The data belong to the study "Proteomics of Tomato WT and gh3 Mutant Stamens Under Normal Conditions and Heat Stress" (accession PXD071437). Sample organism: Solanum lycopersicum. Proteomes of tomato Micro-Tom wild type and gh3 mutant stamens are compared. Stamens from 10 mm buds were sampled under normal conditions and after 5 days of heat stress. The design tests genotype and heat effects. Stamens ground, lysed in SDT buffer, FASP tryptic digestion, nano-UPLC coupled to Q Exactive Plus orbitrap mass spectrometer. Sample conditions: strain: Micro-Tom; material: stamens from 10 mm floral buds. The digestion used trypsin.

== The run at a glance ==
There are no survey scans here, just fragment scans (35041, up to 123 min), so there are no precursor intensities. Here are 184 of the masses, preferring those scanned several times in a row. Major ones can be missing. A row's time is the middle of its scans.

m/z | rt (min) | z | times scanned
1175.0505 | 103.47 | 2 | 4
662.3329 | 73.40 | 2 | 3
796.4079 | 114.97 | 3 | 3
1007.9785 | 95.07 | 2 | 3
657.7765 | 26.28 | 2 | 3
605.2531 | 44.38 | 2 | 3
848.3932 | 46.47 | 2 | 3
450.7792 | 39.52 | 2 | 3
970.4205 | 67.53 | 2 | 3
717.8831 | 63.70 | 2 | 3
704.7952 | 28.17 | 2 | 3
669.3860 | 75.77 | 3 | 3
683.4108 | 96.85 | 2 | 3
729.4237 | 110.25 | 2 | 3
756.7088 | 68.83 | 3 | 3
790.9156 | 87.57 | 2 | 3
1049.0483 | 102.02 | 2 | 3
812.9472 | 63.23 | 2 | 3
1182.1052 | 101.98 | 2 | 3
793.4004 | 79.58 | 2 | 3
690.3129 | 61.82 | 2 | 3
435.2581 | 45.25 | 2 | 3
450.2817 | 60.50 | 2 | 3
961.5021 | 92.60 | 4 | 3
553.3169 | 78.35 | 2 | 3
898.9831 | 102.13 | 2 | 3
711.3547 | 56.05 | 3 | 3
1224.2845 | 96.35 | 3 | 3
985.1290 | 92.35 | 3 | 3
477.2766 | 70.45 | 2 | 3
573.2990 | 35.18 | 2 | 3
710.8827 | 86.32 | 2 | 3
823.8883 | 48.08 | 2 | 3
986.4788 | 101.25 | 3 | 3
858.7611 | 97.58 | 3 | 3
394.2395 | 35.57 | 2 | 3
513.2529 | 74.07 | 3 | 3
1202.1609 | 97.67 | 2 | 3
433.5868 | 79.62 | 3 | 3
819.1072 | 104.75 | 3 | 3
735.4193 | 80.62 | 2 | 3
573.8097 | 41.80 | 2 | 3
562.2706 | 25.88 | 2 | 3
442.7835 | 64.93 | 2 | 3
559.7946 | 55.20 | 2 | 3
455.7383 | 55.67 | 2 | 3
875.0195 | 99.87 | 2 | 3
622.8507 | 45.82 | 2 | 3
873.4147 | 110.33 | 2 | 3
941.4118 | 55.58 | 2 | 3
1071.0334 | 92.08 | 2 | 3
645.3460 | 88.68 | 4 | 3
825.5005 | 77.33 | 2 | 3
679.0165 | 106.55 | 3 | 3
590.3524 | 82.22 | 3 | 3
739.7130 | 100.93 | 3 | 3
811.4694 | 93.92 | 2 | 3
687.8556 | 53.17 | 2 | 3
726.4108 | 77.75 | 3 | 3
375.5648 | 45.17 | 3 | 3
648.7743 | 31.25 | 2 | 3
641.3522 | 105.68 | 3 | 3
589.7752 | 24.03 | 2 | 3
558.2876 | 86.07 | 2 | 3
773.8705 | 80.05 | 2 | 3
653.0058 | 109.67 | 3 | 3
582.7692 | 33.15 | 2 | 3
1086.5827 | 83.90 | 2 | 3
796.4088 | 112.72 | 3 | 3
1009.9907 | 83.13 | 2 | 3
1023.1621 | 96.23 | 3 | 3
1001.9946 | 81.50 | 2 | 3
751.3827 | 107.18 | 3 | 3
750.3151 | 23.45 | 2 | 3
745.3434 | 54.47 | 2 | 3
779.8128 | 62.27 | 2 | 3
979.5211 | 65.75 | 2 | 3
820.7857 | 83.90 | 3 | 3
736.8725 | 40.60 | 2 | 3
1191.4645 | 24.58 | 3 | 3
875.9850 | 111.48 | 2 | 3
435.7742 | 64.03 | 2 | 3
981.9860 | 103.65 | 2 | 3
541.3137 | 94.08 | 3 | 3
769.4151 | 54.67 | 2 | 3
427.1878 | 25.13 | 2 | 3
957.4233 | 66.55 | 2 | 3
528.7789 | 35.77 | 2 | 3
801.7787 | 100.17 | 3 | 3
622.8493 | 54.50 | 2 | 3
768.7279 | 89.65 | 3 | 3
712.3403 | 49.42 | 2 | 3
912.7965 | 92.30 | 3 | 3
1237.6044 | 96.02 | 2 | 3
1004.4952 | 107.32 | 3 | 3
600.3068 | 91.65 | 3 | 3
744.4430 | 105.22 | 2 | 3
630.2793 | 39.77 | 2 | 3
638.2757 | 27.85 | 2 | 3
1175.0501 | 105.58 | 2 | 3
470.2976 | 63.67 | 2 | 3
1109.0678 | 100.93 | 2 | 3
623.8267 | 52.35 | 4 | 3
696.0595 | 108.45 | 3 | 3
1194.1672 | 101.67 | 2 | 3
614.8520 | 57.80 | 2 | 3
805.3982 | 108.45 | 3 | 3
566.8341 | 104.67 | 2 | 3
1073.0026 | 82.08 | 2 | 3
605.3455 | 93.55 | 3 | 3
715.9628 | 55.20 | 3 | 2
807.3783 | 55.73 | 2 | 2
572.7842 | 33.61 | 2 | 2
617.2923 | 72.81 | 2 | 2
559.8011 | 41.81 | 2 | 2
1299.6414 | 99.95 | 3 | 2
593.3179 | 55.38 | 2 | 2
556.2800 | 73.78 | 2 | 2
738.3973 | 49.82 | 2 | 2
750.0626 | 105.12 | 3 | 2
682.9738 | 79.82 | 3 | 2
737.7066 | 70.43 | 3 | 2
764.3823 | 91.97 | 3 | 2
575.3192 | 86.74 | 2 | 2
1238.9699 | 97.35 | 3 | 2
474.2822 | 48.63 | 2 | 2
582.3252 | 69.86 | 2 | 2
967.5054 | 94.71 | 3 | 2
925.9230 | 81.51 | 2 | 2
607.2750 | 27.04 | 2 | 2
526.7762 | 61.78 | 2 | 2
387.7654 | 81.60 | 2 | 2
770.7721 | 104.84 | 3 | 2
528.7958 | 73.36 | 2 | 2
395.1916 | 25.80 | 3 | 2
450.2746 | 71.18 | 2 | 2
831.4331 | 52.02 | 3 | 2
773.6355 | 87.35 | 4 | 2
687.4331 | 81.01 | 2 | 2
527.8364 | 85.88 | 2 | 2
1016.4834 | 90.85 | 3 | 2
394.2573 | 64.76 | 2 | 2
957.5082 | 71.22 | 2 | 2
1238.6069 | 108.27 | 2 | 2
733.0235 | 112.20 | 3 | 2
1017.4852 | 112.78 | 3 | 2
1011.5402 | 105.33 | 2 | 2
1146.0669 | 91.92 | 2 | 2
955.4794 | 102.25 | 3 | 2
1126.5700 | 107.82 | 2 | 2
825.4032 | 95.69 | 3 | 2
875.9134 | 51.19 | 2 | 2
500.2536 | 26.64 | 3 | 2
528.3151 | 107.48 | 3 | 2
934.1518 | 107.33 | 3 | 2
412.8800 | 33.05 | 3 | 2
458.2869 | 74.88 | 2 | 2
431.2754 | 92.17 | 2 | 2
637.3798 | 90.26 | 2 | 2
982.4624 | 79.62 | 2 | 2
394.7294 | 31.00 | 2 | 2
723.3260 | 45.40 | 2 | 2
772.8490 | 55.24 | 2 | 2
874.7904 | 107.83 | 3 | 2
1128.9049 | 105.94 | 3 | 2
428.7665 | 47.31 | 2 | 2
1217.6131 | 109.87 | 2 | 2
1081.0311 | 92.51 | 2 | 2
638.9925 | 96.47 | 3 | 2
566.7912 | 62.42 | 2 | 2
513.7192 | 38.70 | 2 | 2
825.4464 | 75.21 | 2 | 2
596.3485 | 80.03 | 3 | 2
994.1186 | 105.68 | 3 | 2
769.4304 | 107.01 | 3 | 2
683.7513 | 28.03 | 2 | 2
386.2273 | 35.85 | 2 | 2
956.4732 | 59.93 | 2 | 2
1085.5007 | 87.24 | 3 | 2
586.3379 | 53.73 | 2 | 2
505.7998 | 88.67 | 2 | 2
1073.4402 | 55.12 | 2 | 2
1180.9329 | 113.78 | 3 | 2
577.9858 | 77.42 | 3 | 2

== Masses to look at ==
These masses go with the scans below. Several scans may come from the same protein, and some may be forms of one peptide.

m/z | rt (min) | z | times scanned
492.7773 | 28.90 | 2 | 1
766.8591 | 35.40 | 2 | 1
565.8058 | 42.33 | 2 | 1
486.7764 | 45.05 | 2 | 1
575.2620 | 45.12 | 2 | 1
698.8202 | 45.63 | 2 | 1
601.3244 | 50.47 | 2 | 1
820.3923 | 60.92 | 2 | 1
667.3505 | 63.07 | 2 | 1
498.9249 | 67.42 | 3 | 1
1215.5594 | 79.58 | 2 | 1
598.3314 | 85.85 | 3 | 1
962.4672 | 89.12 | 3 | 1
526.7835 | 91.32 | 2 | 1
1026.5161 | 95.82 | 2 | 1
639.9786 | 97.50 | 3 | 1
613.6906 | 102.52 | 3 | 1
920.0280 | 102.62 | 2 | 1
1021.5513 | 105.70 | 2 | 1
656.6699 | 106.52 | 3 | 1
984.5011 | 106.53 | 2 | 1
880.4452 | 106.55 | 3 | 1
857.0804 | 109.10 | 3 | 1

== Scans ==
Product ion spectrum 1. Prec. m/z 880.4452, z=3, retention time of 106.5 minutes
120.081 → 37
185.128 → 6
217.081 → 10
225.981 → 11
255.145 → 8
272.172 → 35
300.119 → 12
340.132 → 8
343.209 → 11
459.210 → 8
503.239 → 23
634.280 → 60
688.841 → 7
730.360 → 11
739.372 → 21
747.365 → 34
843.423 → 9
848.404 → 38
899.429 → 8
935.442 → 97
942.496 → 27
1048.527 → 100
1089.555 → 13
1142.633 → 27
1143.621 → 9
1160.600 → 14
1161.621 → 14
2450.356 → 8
Assigned peaks:
272.172,y2
343.209,y3
503.239,y4
634.280,y5
747.365,y6
848.404,y7
935.442,y8
1048.527,y9
1161.621,y10
185.128,b2
843.423,b8
942.496,b9
1089.555,b10
1160.600,b11
688.841,b13++
739.372,b14++
255.145,y2-NH3
1143.621,y10-H2O
730.360,b14-H2O++
217.081,int. TD
120.081,F immonium
Proposed sequence: LANEDKATVFATDTILSTLMC[Carbamidomethyl]APR via the M+1 peak
Certainty: confident
Lower-ranked matches: nothing close

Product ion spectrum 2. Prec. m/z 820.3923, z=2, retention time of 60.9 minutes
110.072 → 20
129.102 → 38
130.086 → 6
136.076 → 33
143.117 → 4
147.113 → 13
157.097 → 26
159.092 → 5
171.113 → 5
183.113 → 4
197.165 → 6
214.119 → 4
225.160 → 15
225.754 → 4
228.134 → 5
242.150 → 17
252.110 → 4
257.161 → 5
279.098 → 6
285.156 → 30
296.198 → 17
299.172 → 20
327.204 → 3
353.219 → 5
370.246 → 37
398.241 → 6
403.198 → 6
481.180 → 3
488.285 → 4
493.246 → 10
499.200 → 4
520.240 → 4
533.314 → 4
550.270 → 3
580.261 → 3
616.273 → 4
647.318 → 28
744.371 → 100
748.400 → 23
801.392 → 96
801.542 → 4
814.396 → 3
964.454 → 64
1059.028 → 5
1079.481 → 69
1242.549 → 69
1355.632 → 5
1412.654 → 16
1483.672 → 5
Assigned peaks:
147.113,y1
493.246,y4
550.270,y5
647.318,y6
744.371,y7
801.392,y8
964.454,y9
1079.481,y10
1242.549,y11
1355.632,y12
1412.654,y13
157.097,b2
228.134,b3
285.156,b4
398.241,b5
130.086,y1-NH3
129.102,a2
257.161,a4
370.246,a5
143.117,int. VA-CO
171.113,int. VA
242.150,int. AGL
279.098,int. YD
499.200,int. PPGC[Carbamidomethyl]S
136.076,Y immonium
Proposed sequence: GVAGLYDYGPPGC[Carbamidomethyl]SVK
Certainty: confident
Lower-ranked matches: nothing close

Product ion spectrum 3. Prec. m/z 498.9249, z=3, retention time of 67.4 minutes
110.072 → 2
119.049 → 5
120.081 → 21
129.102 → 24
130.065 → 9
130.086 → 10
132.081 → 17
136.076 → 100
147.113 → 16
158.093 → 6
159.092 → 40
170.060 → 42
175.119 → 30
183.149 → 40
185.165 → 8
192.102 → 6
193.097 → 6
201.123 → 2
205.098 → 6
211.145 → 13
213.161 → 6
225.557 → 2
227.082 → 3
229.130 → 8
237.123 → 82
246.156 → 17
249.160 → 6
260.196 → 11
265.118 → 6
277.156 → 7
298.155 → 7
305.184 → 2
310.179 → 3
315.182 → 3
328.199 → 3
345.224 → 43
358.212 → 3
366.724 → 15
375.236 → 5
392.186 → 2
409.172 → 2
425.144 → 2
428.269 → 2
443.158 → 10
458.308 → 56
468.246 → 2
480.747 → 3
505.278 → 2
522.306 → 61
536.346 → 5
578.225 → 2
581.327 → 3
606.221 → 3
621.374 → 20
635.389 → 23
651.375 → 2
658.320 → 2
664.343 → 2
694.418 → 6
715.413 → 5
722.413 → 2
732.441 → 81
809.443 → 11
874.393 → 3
Assigned peaks:
175.119,y1
246.156,y2
345.224,y3
458.308,y4
621.374,y5
722.413,y6
315.182,b2
158.093,b2++
428.269,b3
658.320,b5
874.393,b7
229.130,y2-NH3
328.199,y3-NH3
298.155,b2-NH3
136.076,Y immonium
159.092,W immonium
Proposed sequence: WKLDDDTYLVAR
Certainty: confident
Lower-ranked matches: nothing close
Looks chimeric with: TYPIFTVR [z=2] - b2 265.118, y3 375.236, y4 522.306, y5 635.389, y6 732.441

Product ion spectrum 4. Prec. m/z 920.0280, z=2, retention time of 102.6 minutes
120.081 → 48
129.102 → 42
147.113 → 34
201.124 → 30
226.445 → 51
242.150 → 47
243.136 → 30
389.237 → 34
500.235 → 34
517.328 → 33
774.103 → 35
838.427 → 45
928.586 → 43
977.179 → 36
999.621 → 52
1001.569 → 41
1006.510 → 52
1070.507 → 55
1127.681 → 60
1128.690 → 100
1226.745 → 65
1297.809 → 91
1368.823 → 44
Assigned peaks:
147.113,y1
389.237,y3
517.328,y4
928.586,y8
999.621,y9
1127.681,y10
1226.745,y11
1368.823,y13
129.102,y1-H2O
201.124,a2
242.150,int. AAV
243.136,int. IE
Proposed sequence: LDIEAAVQALNALKLEK
Certainty: probable
Lower-ranked matches: nothing close

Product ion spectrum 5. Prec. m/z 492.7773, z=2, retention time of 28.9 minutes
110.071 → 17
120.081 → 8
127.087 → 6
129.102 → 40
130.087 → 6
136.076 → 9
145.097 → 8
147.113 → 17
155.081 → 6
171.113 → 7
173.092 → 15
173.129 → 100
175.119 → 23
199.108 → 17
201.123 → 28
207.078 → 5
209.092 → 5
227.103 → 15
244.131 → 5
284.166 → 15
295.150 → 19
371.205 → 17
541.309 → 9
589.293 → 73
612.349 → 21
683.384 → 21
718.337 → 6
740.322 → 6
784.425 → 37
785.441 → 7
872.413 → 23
Assigned peaks:
147.113,y1
371.205,y3
541.309,y5
612.349,y6
683.384,y7
784.425,y8
201.123,b2
129.102,y1-H2O
130.087,y1-NH3
173.129,a2
145.097,int. TA-CO
155.081,int. TA-H2O
171.113,int. GI
173.092,int. TA
244.131,int. TAA
110.071,H immonium
Proposed sequence: SLTAAGISHK
Certainty: confident
Lower-ranked matches: nothing close

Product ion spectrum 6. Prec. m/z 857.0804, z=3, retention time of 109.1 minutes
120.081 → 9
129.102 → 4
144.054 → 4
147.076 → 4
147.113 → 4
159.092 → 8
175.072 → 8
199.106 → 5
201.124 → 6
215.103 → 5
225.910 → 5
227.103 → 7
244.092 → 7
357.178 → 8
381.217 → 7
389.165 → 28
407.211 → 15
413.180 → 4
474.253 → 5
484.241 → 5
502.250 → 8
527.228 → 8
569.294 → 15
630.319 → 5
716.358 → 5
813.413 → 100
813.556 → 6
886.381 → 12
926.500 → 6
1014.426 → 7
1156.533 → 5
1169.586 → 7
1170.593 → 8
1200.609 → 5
Assigned peaks:
147.113,y1
381.217,y3
569.294,y5
716.358,y6
813.413,y7
407.211,y7++
926.500,y8
1169.586,y10
175.072,b2
389.165,b4
502.250,b5
630.319,b6
1156.533,b10
129.102,y1-H2O
484.241,b5-H2O
147.076,a2
474.253,a5
199.106,int. PE-CO
215.103,int. VD
227.103,int. PE
244.092,int. DQ
357.178,int. DIQ
413.180,int. PEW
527.228,int. PEWN
120.081,F immonium
159.092,W immonium
1170.593,y10 M+1
Proposed sequence: SSVDIQPEWNMLDQIPFSTFSK
Certainty: confident
Lower-ranked matches: nothing close

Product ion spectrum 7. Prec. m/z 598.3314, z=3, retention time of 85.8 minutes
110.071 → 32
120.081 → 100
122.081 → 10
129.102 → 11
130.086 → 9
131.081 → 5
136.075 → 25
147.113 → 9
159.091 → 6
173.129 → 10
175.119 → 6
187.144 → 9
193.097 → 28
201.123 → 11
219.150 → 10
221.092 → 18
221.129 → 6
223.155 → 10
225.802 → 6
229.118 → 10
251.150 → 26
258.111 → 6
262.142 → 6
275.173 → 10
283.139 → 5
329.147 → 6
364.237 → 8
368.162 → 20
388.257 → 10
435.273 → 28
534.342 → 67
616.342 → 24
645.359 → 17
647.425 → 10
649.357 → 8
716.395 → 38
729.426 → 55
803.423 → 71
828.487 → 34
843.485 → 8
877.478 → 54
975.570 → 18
Assigned peaks:
147.113,y1
275.173,y3
388.257,y4
645.359,y6
716.395,y7
803.423,y8
251.150,b2
364.237,b3
435.273,b4
534.342,b5
647.425,b6
877.478,b8
129.102,y1-H2O
130.086,y1-NH3
201.123,y2-NH3
223.155,a2
229.118,int. LD
258.111,int. EQ
329.147,int. AEQ
110.071,H immonium
Proposed sequence: HILAVLDDLSAEQLGAK
Certainty: confident
Lower-ranked matches: nothing close

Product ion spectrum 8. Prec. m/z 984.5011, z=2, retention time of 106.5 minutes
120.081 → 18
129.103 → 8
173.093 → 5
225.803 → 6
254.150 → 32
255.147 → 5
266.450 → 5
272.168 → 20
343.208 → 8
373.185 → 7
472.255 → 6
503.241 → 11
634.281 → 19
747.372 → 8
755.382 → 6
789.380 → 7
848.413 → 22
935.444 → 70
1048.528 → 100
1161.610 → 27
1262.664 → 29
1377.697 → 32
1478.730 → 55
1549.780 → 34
Assigned peaks:
272.168,y2
343.208,y3
503.241,y4
634.281,y5
747.372,y6
848.413,y7
935.444,y8
1048.528,y9
1161.610,y10
1262.664,y11
1377.697,y12
1478.730,y13
1549.780,y14
173.093,b2
255.147,y2-NH3
254.150,b3-H2O
472.255,b5-H2O
789.380,b8-H2O
120.081,F immonium
Proposed sequence: ATVFATDTILSTLMC[Carbamidomethyl]APR
Certainty: confident
Lower-ranked matches: nothing close

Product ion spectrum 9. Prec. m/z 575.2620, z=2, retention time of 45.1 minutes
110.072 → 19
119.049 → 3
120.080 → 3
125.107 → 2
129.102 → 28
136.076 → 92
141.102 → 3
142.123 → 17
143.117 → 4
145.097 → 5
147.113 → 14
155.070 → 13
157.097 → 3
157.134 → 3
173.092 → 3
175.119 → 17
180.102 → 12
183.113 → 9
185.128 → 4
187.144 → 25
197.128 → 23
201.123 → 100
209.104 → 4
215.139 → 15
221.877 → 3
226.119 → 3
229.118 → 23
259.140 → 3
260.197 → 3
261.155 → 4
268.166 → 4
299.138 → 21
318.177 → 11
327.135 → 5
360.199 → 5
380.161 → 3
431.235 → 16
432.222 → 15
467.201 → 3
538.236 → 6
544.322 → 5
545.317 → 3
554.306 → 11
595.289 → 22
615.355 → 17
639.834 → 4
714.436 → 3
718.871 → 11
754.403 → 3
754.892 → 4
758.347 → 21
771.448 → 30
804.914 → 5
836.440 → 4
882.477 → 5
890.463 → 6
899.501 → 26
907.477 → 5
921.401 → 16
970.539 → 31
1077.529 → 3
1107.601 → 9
Assigned peaks:
147.113,y1
261.155,y2
318.177,y3
432.222,y4
595.289,y5
758.347,y6
921.401,y7
229.118,b2
129.102,y1-H2O
201.123,a2
136.076,Y immonium
Proposed sequence: DLYYYNGNK
Certainty: confident
Lower-ranked matches: nothing close

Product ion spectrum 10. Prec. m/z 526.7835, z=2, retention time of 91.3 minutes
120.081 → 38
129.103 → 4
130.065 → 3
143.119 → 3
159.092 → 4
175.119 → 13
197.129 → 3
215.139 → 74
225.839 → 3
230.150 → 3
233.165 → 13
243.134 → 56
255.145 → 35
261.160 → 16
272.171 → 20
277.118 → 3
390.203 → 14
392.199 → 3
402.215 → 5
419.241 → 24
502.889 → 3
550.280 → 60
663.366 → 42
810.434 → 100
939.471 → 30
Assigned peaks:
175.119,y1
272.171,y2
419.241,y3
550.280,y4
663.366,y5
810.434,y6
939.471,y7
243.134,b2
390.203,b3
255.145,y2-NH3
402.215,y3-NH3
215.139,a2
233.165,int. FL-CO
261.160,int. FL
277.118,int. EF
392.199,int. FLM
120.081,F immonium
Proposed sequence: LEFLMFPR
Certainty: confident
Lower-ranked matches: nothing close

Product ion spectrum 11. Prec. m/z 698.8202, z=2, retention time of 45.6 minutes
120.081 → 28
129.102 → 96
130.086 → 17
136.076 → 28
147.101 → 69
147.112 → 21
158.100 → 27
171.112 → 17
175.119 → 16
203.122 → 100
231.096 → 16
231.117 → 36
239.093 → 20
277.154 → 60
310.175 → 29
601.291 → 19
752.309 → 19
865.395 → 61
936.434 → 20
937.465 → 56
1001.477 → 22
Assigned peaks:
147.112,y1
752.309,y6
865.395,y7
936.434,y8
231.117,b2
129.102,y1-H2O
130.086,y1-NH3
1001.477,y9-CH4SO
203.122,a2
Proposed sequence: MVTEALEAM[Oxidation]EEK
Certainty: probable
Lower-ranked matches: nothing close

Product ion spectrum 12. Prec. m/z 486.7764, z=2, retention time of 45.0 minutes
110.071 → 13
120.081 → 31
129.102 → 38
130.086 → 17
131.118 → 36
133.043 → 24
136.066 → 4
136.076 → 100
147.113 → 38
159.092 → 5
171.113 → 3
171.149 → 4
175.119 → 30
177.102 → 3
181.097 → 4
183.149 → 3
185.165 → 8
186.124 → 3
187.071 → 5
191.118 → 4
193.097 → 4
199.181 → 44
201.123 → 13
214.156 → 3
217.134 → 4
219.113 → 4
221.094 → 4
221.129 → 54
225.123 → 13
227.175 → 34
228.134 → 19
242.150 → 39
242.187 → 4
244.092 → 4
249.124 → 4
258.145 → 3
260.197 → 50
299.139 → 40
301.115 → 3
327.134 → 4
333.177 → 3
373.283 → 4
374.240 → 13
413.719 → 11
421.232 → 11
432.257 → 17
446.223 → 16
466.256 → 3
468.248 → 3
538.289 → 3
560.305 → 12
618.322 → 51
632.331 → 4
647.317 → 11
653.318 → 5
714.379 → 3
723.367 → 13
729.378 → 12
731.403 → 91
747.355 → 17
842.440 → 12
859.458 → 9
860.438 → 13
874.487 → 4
Assigned peaks:
175.119,y1
432.257,y4
618.322,y6
731.403,y7
859.458,y8
242.150,b2
714.379,y7-NH3
842.440,y8-NH3
421.232,y8-H2O++
225.123,b2-NH3
214.156,a2
258.145,int. AVS
Proposed sequence: LQLGEAVSR
Certainty: probable
Lower-ranked matches: nothing close

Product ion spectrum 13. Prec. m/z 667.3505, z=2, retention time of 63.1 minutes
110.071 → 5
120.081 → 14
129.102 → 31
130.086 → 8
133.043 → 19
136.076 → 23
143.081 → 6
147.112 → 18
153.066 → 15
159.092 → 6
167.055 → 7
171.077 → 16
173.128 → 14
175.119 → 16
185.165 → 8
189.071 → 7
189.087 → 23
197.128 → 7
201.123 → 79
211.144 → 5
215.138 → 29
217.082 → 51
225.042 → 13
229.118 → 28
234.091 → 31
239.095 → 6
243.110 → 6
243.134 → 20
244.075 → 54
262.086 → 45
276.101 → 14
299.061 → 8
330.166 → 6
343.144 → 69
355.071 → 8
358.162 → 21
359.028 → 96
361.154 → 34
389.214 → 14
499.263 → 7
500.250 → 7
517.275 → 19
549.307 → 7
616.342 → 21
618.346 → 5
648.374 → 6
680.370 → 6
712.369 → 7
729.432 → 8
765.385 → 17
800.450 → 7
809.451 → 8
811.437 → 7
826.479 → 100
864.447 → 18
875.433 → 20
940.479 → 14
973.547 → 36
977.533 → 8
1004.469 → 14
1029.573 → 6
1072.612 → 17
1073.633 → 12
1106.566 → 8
Assigned peaks:
147.112,y1
389.214,y3
517.275,y4
616.342,y5
729.432,y6
826.479,y7
973.547,y8
1072.612,y9
262.086,b2
361.154,b3
129.102,y1-H2O
130.086,y1-NH3
499.263,y4-H2O
500.250,y4-NH3
809.451,y7-NH3
244.075,b2-H2O
343.144,b3-H2O
133.043,a1
234.091,a2
173.128,int. TV-CO
201.123,int. TV
211.144,int. PL
243.110,int. QN
680.370,int. PLVQNQ
120.081,F immonium
Proposed sequence: C[Carbamidomethyl]TVFPLVQNQK
Certainty: confident
Lower-ranked matches: nothing close
Looks chimeric with: SEIEYYAM[Oxidation]LAK [z=2] - b2 217.082, b3 330.166, y5 549.307, y6 712.369, y7 875.433

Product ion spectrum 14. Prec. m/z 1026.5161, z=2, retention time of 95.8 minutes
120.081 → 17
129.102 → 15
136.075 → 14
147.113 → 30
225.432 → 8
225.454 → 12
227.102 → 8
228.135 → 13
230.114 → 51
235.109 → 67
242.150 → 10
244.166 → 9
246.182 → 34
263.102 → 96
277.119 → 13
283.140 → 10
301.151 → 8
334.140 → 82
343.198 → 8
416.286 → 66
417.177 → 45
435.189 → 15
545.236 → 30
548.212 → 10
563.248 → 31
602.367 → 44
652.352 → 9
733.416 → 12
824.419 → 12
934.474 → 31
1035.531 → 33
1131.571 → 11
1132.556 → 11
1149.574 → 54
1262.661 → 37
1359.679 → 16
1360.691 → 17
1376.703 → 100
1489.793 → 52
Assigned peaks:
147.113,y1
246.182,y2
416.286,y4
602.367,y5
733.416,y6
934.474,y8
1035.531,y9
1149.574,y10
1262.661,y11
1376.703,y12
1489.793,y13
263.102,b2
334.140,b3
435.189,b4
563.248,b5
129.102,y1-H2O
1131.571,y10-H2O
1132.556,y10-NH3
1359.679,y12-NH3
417.177,b4-H2O
545.236,b5-H2O
235.109,a2
228.135,int. IN
230.114,int. TQ
242.150,int. QI
283.140,int. ATQ-H2O
301.151,int. ATQ
343.198,int. TQI
120.081,F immonium
1360.691,y12-NH3 M+1
Proposed sequence: DFATQINLNTSNMWGIVK
Certainty: confident
Lower-ranked matches: nothing close

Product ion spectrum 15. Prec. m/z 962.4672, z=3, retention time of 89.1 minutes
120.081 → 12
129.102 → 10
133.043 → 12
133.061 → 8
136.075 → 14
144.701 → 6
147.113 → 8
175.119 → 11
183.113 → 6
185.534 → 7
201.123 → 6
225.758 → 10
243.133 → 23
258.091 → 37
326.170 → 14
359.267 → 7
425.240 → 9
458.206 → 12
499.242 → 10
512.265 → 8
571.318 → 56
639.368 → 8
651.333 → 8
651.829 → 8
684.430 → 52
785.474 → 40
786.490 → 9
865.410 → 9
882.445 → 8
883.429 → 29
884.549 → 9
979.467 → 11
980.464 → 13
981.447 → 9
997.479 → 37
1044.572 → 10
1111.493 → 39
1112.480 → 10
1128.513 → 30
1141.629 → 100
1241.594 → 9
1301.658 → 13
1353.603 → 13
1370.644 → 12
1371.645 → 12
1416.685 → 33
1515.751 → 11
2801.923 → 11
Assigned peaks:
147.113,y1
359.267,y3
684.430,y6
785.474,y7
884.549,y8
1044.572,y9
1141.629,y10
571.318,y10++
1301.658,y11
651.333,y11++
1416.685,y12
1515.751,y13
512.265,b4
883.429,b7
997.479,b8
499.242,b8++
1128.513,b9
1241.594,b10
1370.644,b11
129.102,y1-H2O
865.410,b7-H2O
979.467,b8-H2O
1111.493,b9-NH3
1353.603,b11-NH3
183.113,int. VT-H2O
201.123,int. VT
243.133,int. LE
258.091,int. C[Carbamidomethyl]P
326.170,int. PEV
425.240,int. PEVV
458.206,int. PC[Carbamidomethyl]VT
120.081,F immonium
133.043,C(cam) immonium
651.829,y11++ M+1
980.464,b8-H2O M+1
1371.645,b11 M+1
Proposed sequence: QHFVLEENMLEVDC[Carbamidomethyl]PC[Carbamidomethyl]VTPEVVLK
Certainty: confident
Lower-ranked matches: nothing close

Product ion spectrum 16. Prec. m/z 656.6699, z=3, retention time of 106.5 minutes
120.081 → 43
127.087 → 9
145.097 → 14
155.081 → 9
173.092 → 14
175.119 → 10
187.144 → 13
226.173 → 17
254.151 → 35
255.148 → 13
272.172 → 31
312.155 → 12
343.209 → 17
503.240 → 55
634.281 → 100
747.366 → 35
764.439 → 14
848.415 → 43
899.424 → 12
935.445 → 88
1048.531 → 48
The same neutral mass as scan 8, in a different charge state and at about the same time. Shared peaks include that scan's y2, y3, y4, y5, y6, y7, y8 and y9.
Assigned peaks:
175.119,y1
272.172,y2
343.209,y3
503.240,y4
634.281,y5
747.366,y6
848.415,y7
935.445,y8
1048.531,y9
173.092,b2
255.148,y2-NH3
155.081,b2-H2O
254.151,b3-H2O
145.097,a2
120.081,F immonium
Proposed sequence: ATVFATDTILSTLMC[Carbamidomethyl]APR
Certainty: confident
Lower-ranked matches: nothing close

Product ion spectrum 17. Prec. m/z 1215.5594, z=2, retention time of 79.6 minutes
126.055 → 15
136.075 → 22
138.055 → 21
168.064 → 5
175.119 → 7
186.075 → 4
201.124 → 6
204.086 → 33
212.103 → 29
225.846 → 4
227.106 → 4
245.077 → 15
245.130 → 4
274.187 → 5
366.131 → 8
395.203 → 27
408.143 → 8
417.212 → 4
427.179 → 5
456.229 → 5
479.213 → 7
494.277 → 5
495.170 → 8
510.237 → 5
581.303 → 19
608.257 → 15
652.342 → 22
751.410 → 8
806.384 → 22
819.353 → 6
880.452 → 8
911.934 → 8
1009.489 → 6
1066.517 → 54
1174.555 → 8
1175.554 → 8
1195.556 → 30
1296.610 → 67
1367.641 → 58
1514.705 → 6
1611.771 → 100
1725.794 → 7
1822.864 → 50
Assigned peaks:
175.119,y1
395.203,y3
494.277,y4
581.303,y5
652.342,y6
751.410,y7
880.452,y8
1009.489,y9
1066.517,y10
1195.556,y11
1296.610,y12
1367.641,y13
1514.705,y14
1611.771,y15
806.384,y15++
1725.794,y16
1822.864,y17
911.934,y17++
201.124,b2
479.213,b4
608.257,b5
819.353,b7
212.103,int. PN
245.077,int. DE
245.130,int. PF
366.131,int. SYD
408.143,int. YDE
417.212,int. PFAT
495.170,int. SYDE
136.075,Y immonium
Proposed sequence: LSYDEPNPFATEGEEVASVGYR
Certainty: confident
Lower-ranked matches: nothing close

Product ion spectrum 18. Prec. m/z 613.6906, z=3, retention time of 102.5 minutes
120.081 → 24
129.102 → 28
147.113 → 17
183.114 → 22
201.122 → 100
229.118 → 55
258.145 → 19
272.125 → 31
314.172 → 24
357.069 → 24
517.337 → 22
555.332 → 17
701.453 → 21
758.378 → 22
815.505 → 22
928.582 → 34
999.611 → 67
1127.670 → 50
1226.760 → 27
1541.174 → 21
The same neutral mass as scan 4, in a different charge state and at about the same time. Recurring here: that scan's y1, y4, y8, y9, y10 and y11.
Assigned peaks:
147.113,y1
517.337,y4
701.453,y6
815.505,y7
928.582,y8
999.611,y9
1127.670,y10
1226.760,y11
229.118,b2
129.102,y1-H2O
258.145,y2-H2O
555.332,y10-H2O++
201.122,a2
272.125,int. EAA
314.172,int. IEA
Proposed sequence: LDIEAAVQALNALKLEK
Certainty: confident
Lower-ranked matches: nothing close

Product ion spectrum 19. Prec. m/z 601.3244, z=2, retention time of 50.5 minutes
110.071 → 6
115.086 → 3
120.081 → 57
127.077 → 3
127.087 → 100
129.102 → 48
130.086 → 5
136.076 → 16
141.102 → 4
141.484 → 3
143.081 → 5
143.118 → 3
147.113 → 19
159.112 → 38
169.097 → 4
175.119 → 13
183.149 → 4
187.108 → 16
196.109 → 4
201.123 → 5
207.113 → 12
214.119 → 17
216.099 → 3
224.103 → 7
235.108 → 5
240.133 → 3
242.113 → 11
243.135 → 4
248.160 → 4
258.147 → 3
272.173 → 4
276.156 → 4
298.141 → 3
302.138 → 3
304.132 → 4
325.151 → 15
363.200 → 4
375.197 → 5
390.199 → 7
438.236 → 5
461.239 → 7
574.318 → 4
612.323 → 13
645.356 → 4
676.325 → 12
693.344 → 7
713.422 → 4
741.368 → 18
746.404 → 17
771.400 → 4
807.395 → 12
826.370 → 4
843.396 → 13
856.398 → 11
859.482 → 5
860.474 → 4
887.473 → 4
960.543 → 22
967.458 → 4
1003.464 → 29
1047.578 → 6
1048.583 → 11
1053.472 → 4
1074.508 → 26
Assigned peaks: none
Proposed sequence: unknown

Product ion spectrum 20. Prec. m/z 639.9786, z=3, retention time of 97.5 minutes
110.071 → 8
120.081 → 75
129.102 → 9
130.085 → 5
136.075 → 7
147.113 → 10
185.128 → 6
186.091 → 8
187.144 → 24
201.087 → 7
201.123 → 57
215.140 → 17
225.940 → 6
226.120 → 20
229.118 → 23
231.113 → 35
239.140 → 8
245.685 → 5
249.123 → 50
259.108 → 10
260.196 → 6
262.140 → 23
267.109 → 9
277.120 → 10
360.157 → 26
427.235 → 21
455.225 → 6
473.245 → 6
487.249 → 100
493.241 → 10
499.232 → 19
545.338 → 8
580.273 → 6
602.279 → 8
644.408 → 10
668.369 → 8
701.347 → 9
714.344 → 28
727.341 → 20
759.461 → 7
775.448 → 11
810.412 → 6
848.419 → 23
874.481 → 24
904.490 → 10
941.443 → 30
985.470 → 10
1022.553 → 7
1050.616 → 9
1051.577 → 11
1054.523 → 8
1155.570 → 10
Assigned peaks:
147.113,y1
262.140,y2
487.249,y4
602.279,y5
701.347,y6
848.419,y7
985.470,y8
493.241,y8++
714.344,y12++
277.120,b2
129.102,y1-H2O
130.085,y1-NH3
259.108,b2-H2O
360.157,b3-H2O
473.245,b4-H2O
249.123,a2
185.128,int. LA
187.144,int. TL-CO
201.087,int. AE
215.140,int. TL
226.120,int. PQ
267.109,int. EH
499.232,int. HFVD
110.071,H immonium
120.081,F immonium
Proposed sequence: EFTLAEIEHFVDPQDK
Certainty: confident
Lower-ranked matches: nothing close

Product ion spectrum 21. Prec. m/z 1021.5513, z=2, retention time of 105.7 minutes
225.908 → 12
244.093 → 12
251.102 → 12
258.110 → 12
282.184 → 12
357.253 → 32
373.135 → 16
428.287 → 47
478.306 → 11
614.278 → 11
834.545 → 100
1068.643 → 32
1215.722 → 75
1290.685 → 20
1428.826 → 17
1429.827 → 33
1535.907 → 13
Assigned peaks:
357.253,y3
428.287,y4
834.545,y8
1068.643,y10
1215.722,y11
1428.826,y13
244.093,b3
373.135,b4
614.278,b6
258.110,int. EQ
282.184,int. API
478.306,int. PPLVA
Proposed sequence: AGDEQLNVFSFPPLVAPIK
Certainty: probable
Lower-ranked matches: nothing close

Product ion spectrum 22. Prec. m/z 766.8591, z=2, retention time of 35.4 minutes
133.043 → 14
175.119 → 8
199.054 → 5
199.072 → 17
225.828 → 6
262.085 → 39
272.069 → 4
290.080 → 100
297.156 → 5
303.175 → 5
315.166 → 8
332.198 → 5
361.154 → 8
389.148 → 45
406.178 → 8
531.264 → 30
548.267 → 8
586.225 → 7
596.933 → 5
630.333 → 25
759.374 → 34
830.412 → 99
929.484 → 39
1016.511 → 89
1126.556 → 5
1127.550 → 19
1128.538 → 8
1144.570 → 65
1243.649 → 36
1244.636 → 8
Assigned peaks:
175.119,y1
303.175,y2
531.264,y4
630.333,y5
759.374,y6
830.412,y7
929.484,y8
1016.511,y9
1144.570,y10
1243.649,y11
290.080,b2
389.148,b3
1126.556,y10-H2O
1127.550,y10-NH3
272.069,b2-H2O
586.225,b5-H2O
133.043,a1
262.085,a2
361.154,a3
297.156,int. VQS-H2O
315.166,int. VQS
Proposed sequence: C[Carbamidomethyl]EVQSVAEVNNQR
Certainty: confident
Lower-ranked matches: nothing close

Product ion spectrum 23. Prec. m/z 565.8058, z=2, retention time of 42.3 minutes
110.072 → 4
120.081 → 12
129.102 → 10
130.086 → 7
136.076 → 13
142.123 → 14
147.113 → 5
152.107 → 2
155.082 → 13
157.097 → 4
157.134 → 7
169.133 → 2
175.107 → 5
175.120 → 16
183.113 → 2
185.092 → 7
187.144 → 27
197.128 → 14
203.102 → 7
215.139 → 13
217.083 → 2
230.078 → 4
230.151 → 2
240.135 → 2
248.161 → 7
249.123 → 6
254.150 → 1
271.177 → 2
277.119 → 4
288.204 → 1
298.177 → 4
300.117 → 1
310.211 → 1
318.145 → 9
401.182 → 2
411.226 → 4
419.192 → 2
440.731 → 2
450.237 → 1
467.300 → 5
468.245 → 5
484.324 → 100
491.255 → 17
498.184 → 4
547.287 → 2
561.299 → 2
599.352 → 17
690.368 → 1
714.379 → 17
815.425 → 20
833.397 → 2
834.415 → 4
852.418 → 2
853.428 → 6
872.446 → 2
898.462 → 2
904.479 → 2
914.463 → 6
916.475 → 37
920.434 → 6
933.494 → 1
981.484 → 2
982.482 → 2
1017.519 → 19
Assigned peaks:
175.120,y1
288.204,y2
484.324,y4
599.352,y5
714.379,y6
815.425,y7
916.475,y8
1017.519,y9
215.139,b2
271.177,y2-NH3
467.300,y4-NH3
898.462,y8-H2O
197.128,b2-H2O
298.177,b3-H2O
187.144,a2
175.107,int. TT-CO
185.092,int. TT-H2O
203.102,int. TT
217.083,int. TD
310.211,int. PVI
Proposed sequence: ITTTDDPVIR
Certainty: confident
Lower-ranked matches: nothing close

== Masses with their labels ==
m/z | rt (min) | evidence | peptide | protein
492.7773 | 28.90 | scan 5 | SLTAAGISHK | glycine--tRNA ligase (A0A3Q7IV51)
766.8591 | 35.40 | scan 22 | C[Carbamidomethyl]EVQSVAEVNNQR | Eukaryotic translation initiation factor 3 subunit D (A0A3Q7F3X8)
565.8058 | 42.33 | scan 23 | ITTTDDPVIR | Eukaryotic translation initiation factor 3 subunit D (A0A3Q7F3X8)
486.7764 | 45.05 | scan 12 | LQLGEAVSR | glycine--tRNA ligase (A0A3Q7IV51)
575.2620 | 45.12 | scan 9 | DLYYYNGNK | glycine--tRNA ligase (A0A3Q7IV51)
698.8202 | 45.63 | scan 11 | MVTEALEAM[Oxidation]EEK | glycine--tRNA ligase (A0A3Q7IV51)
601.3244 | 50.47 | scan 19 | unknown | -
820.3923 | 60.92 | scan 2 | GVAGLYDYGPPGC[Carbamidomethyl]SVK | glycine--tRNA ligase (A0A3Q7IV51)
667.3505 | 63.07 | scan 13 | C[Carbamidomethyl]TVFPLVQNQK | glycine--tRNA ligase (A0A3Q7IV51)
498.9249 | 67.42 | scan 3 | WKLDDDTYLVAR | Eukaryotic translation initiation factor 3 subunit D (A0A3Q7F3X8)
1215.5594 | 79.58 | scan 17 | LSYDEPNPFATEGEEVASVGYR | Eukaryotic translation initiation factor 3 subunit D (A0A3Q7F3X8)
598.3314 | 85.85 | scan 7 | HILAVLDDLSAEQLGAK | glycine--tRNA ligase (A0A3Q7IV51)
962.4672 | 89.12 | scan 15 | QHFVLEENMLEVDC[Carbamidomethyl]PC[Carbamidomethyl]VTPEVVLK | glycine--tRNA ligase (A0A3Q7IV51)
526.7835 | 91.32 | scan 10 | LEFLMFPR | glycine--tRNA ligase (A0A3Q7IV51)
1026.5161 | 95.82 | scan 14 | DFATQINLNTSNMWGIVK | Eukaryotic translation initiation factor 3 subunit D (A0A3Q7F3X8)
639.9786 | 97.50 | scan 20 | EFTLAEIEHFVDPQDK | glycine--tRNA ligase (A0A3Q7IV51)
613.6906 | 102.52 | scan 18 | LDIEAAVQALNALKLEK | glycine--tRNA ligase (A0A3Q7IV51)
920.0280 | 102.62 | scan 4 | LDIEAAVQALNALKLEK | glycine--tRNA ligase (A0A3Q7IV51)
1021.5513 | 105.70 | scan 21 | AGDEQLNVFSFPPLVAPIK | glycine--tRNA ligase (A0A3Q7IV51)
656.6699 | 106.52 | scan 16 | ATVFATDTILSTLMC[Carbamidomethyl]APR | Eukaryotic translation initiation factor 3 subunit D (A0A3Q7F3X8)
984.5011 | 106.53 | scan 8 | ATVFATDTILSTLMC[Carbamidomethyl]APR | Eukaryotic translation initiation factor 3 subunit D (A0A3Q7F3X8)
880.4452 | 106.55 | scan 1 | LANEDKATVFATDTILSTLMC[Carbamidomethyl]APR via the M+1 peak | Eukaryotic translation initiation factor 3 subunit D (A0A3Q7F3X8)
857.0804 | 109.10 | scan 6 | SSVDIQPEWNMLDQIPFSTFSK | Eukaryotic translation initiation factor 3 subunit D (A0A3Q7F3X8)

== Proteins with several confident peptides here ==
- Scans 1, 3, 6, 8, 14, 16, 17, 22 and 23: 8 peptides of Eukaryotic translation initiation factor 3 subunit D (LOC101252350, A0A3Q7F3X8). These scans cover residues 169-190, 236-245, 247-270, 345-366, 370-394 and 480-497 of its 577 residues.
- Scans 2, 4, 5, 7, 9, 10, 11, 12, 13, 15, 18, 20 and 21: 12 peptides of glycine--tRNA ligase (LOC101257430, A0A3Q7IV51). These scans cover residues 82-98, 148-163, 172-195, 247-263, 316-324, 351-366, 377-384, 396-404, 520-531, 608-637 and 648-657 of its 738 residues.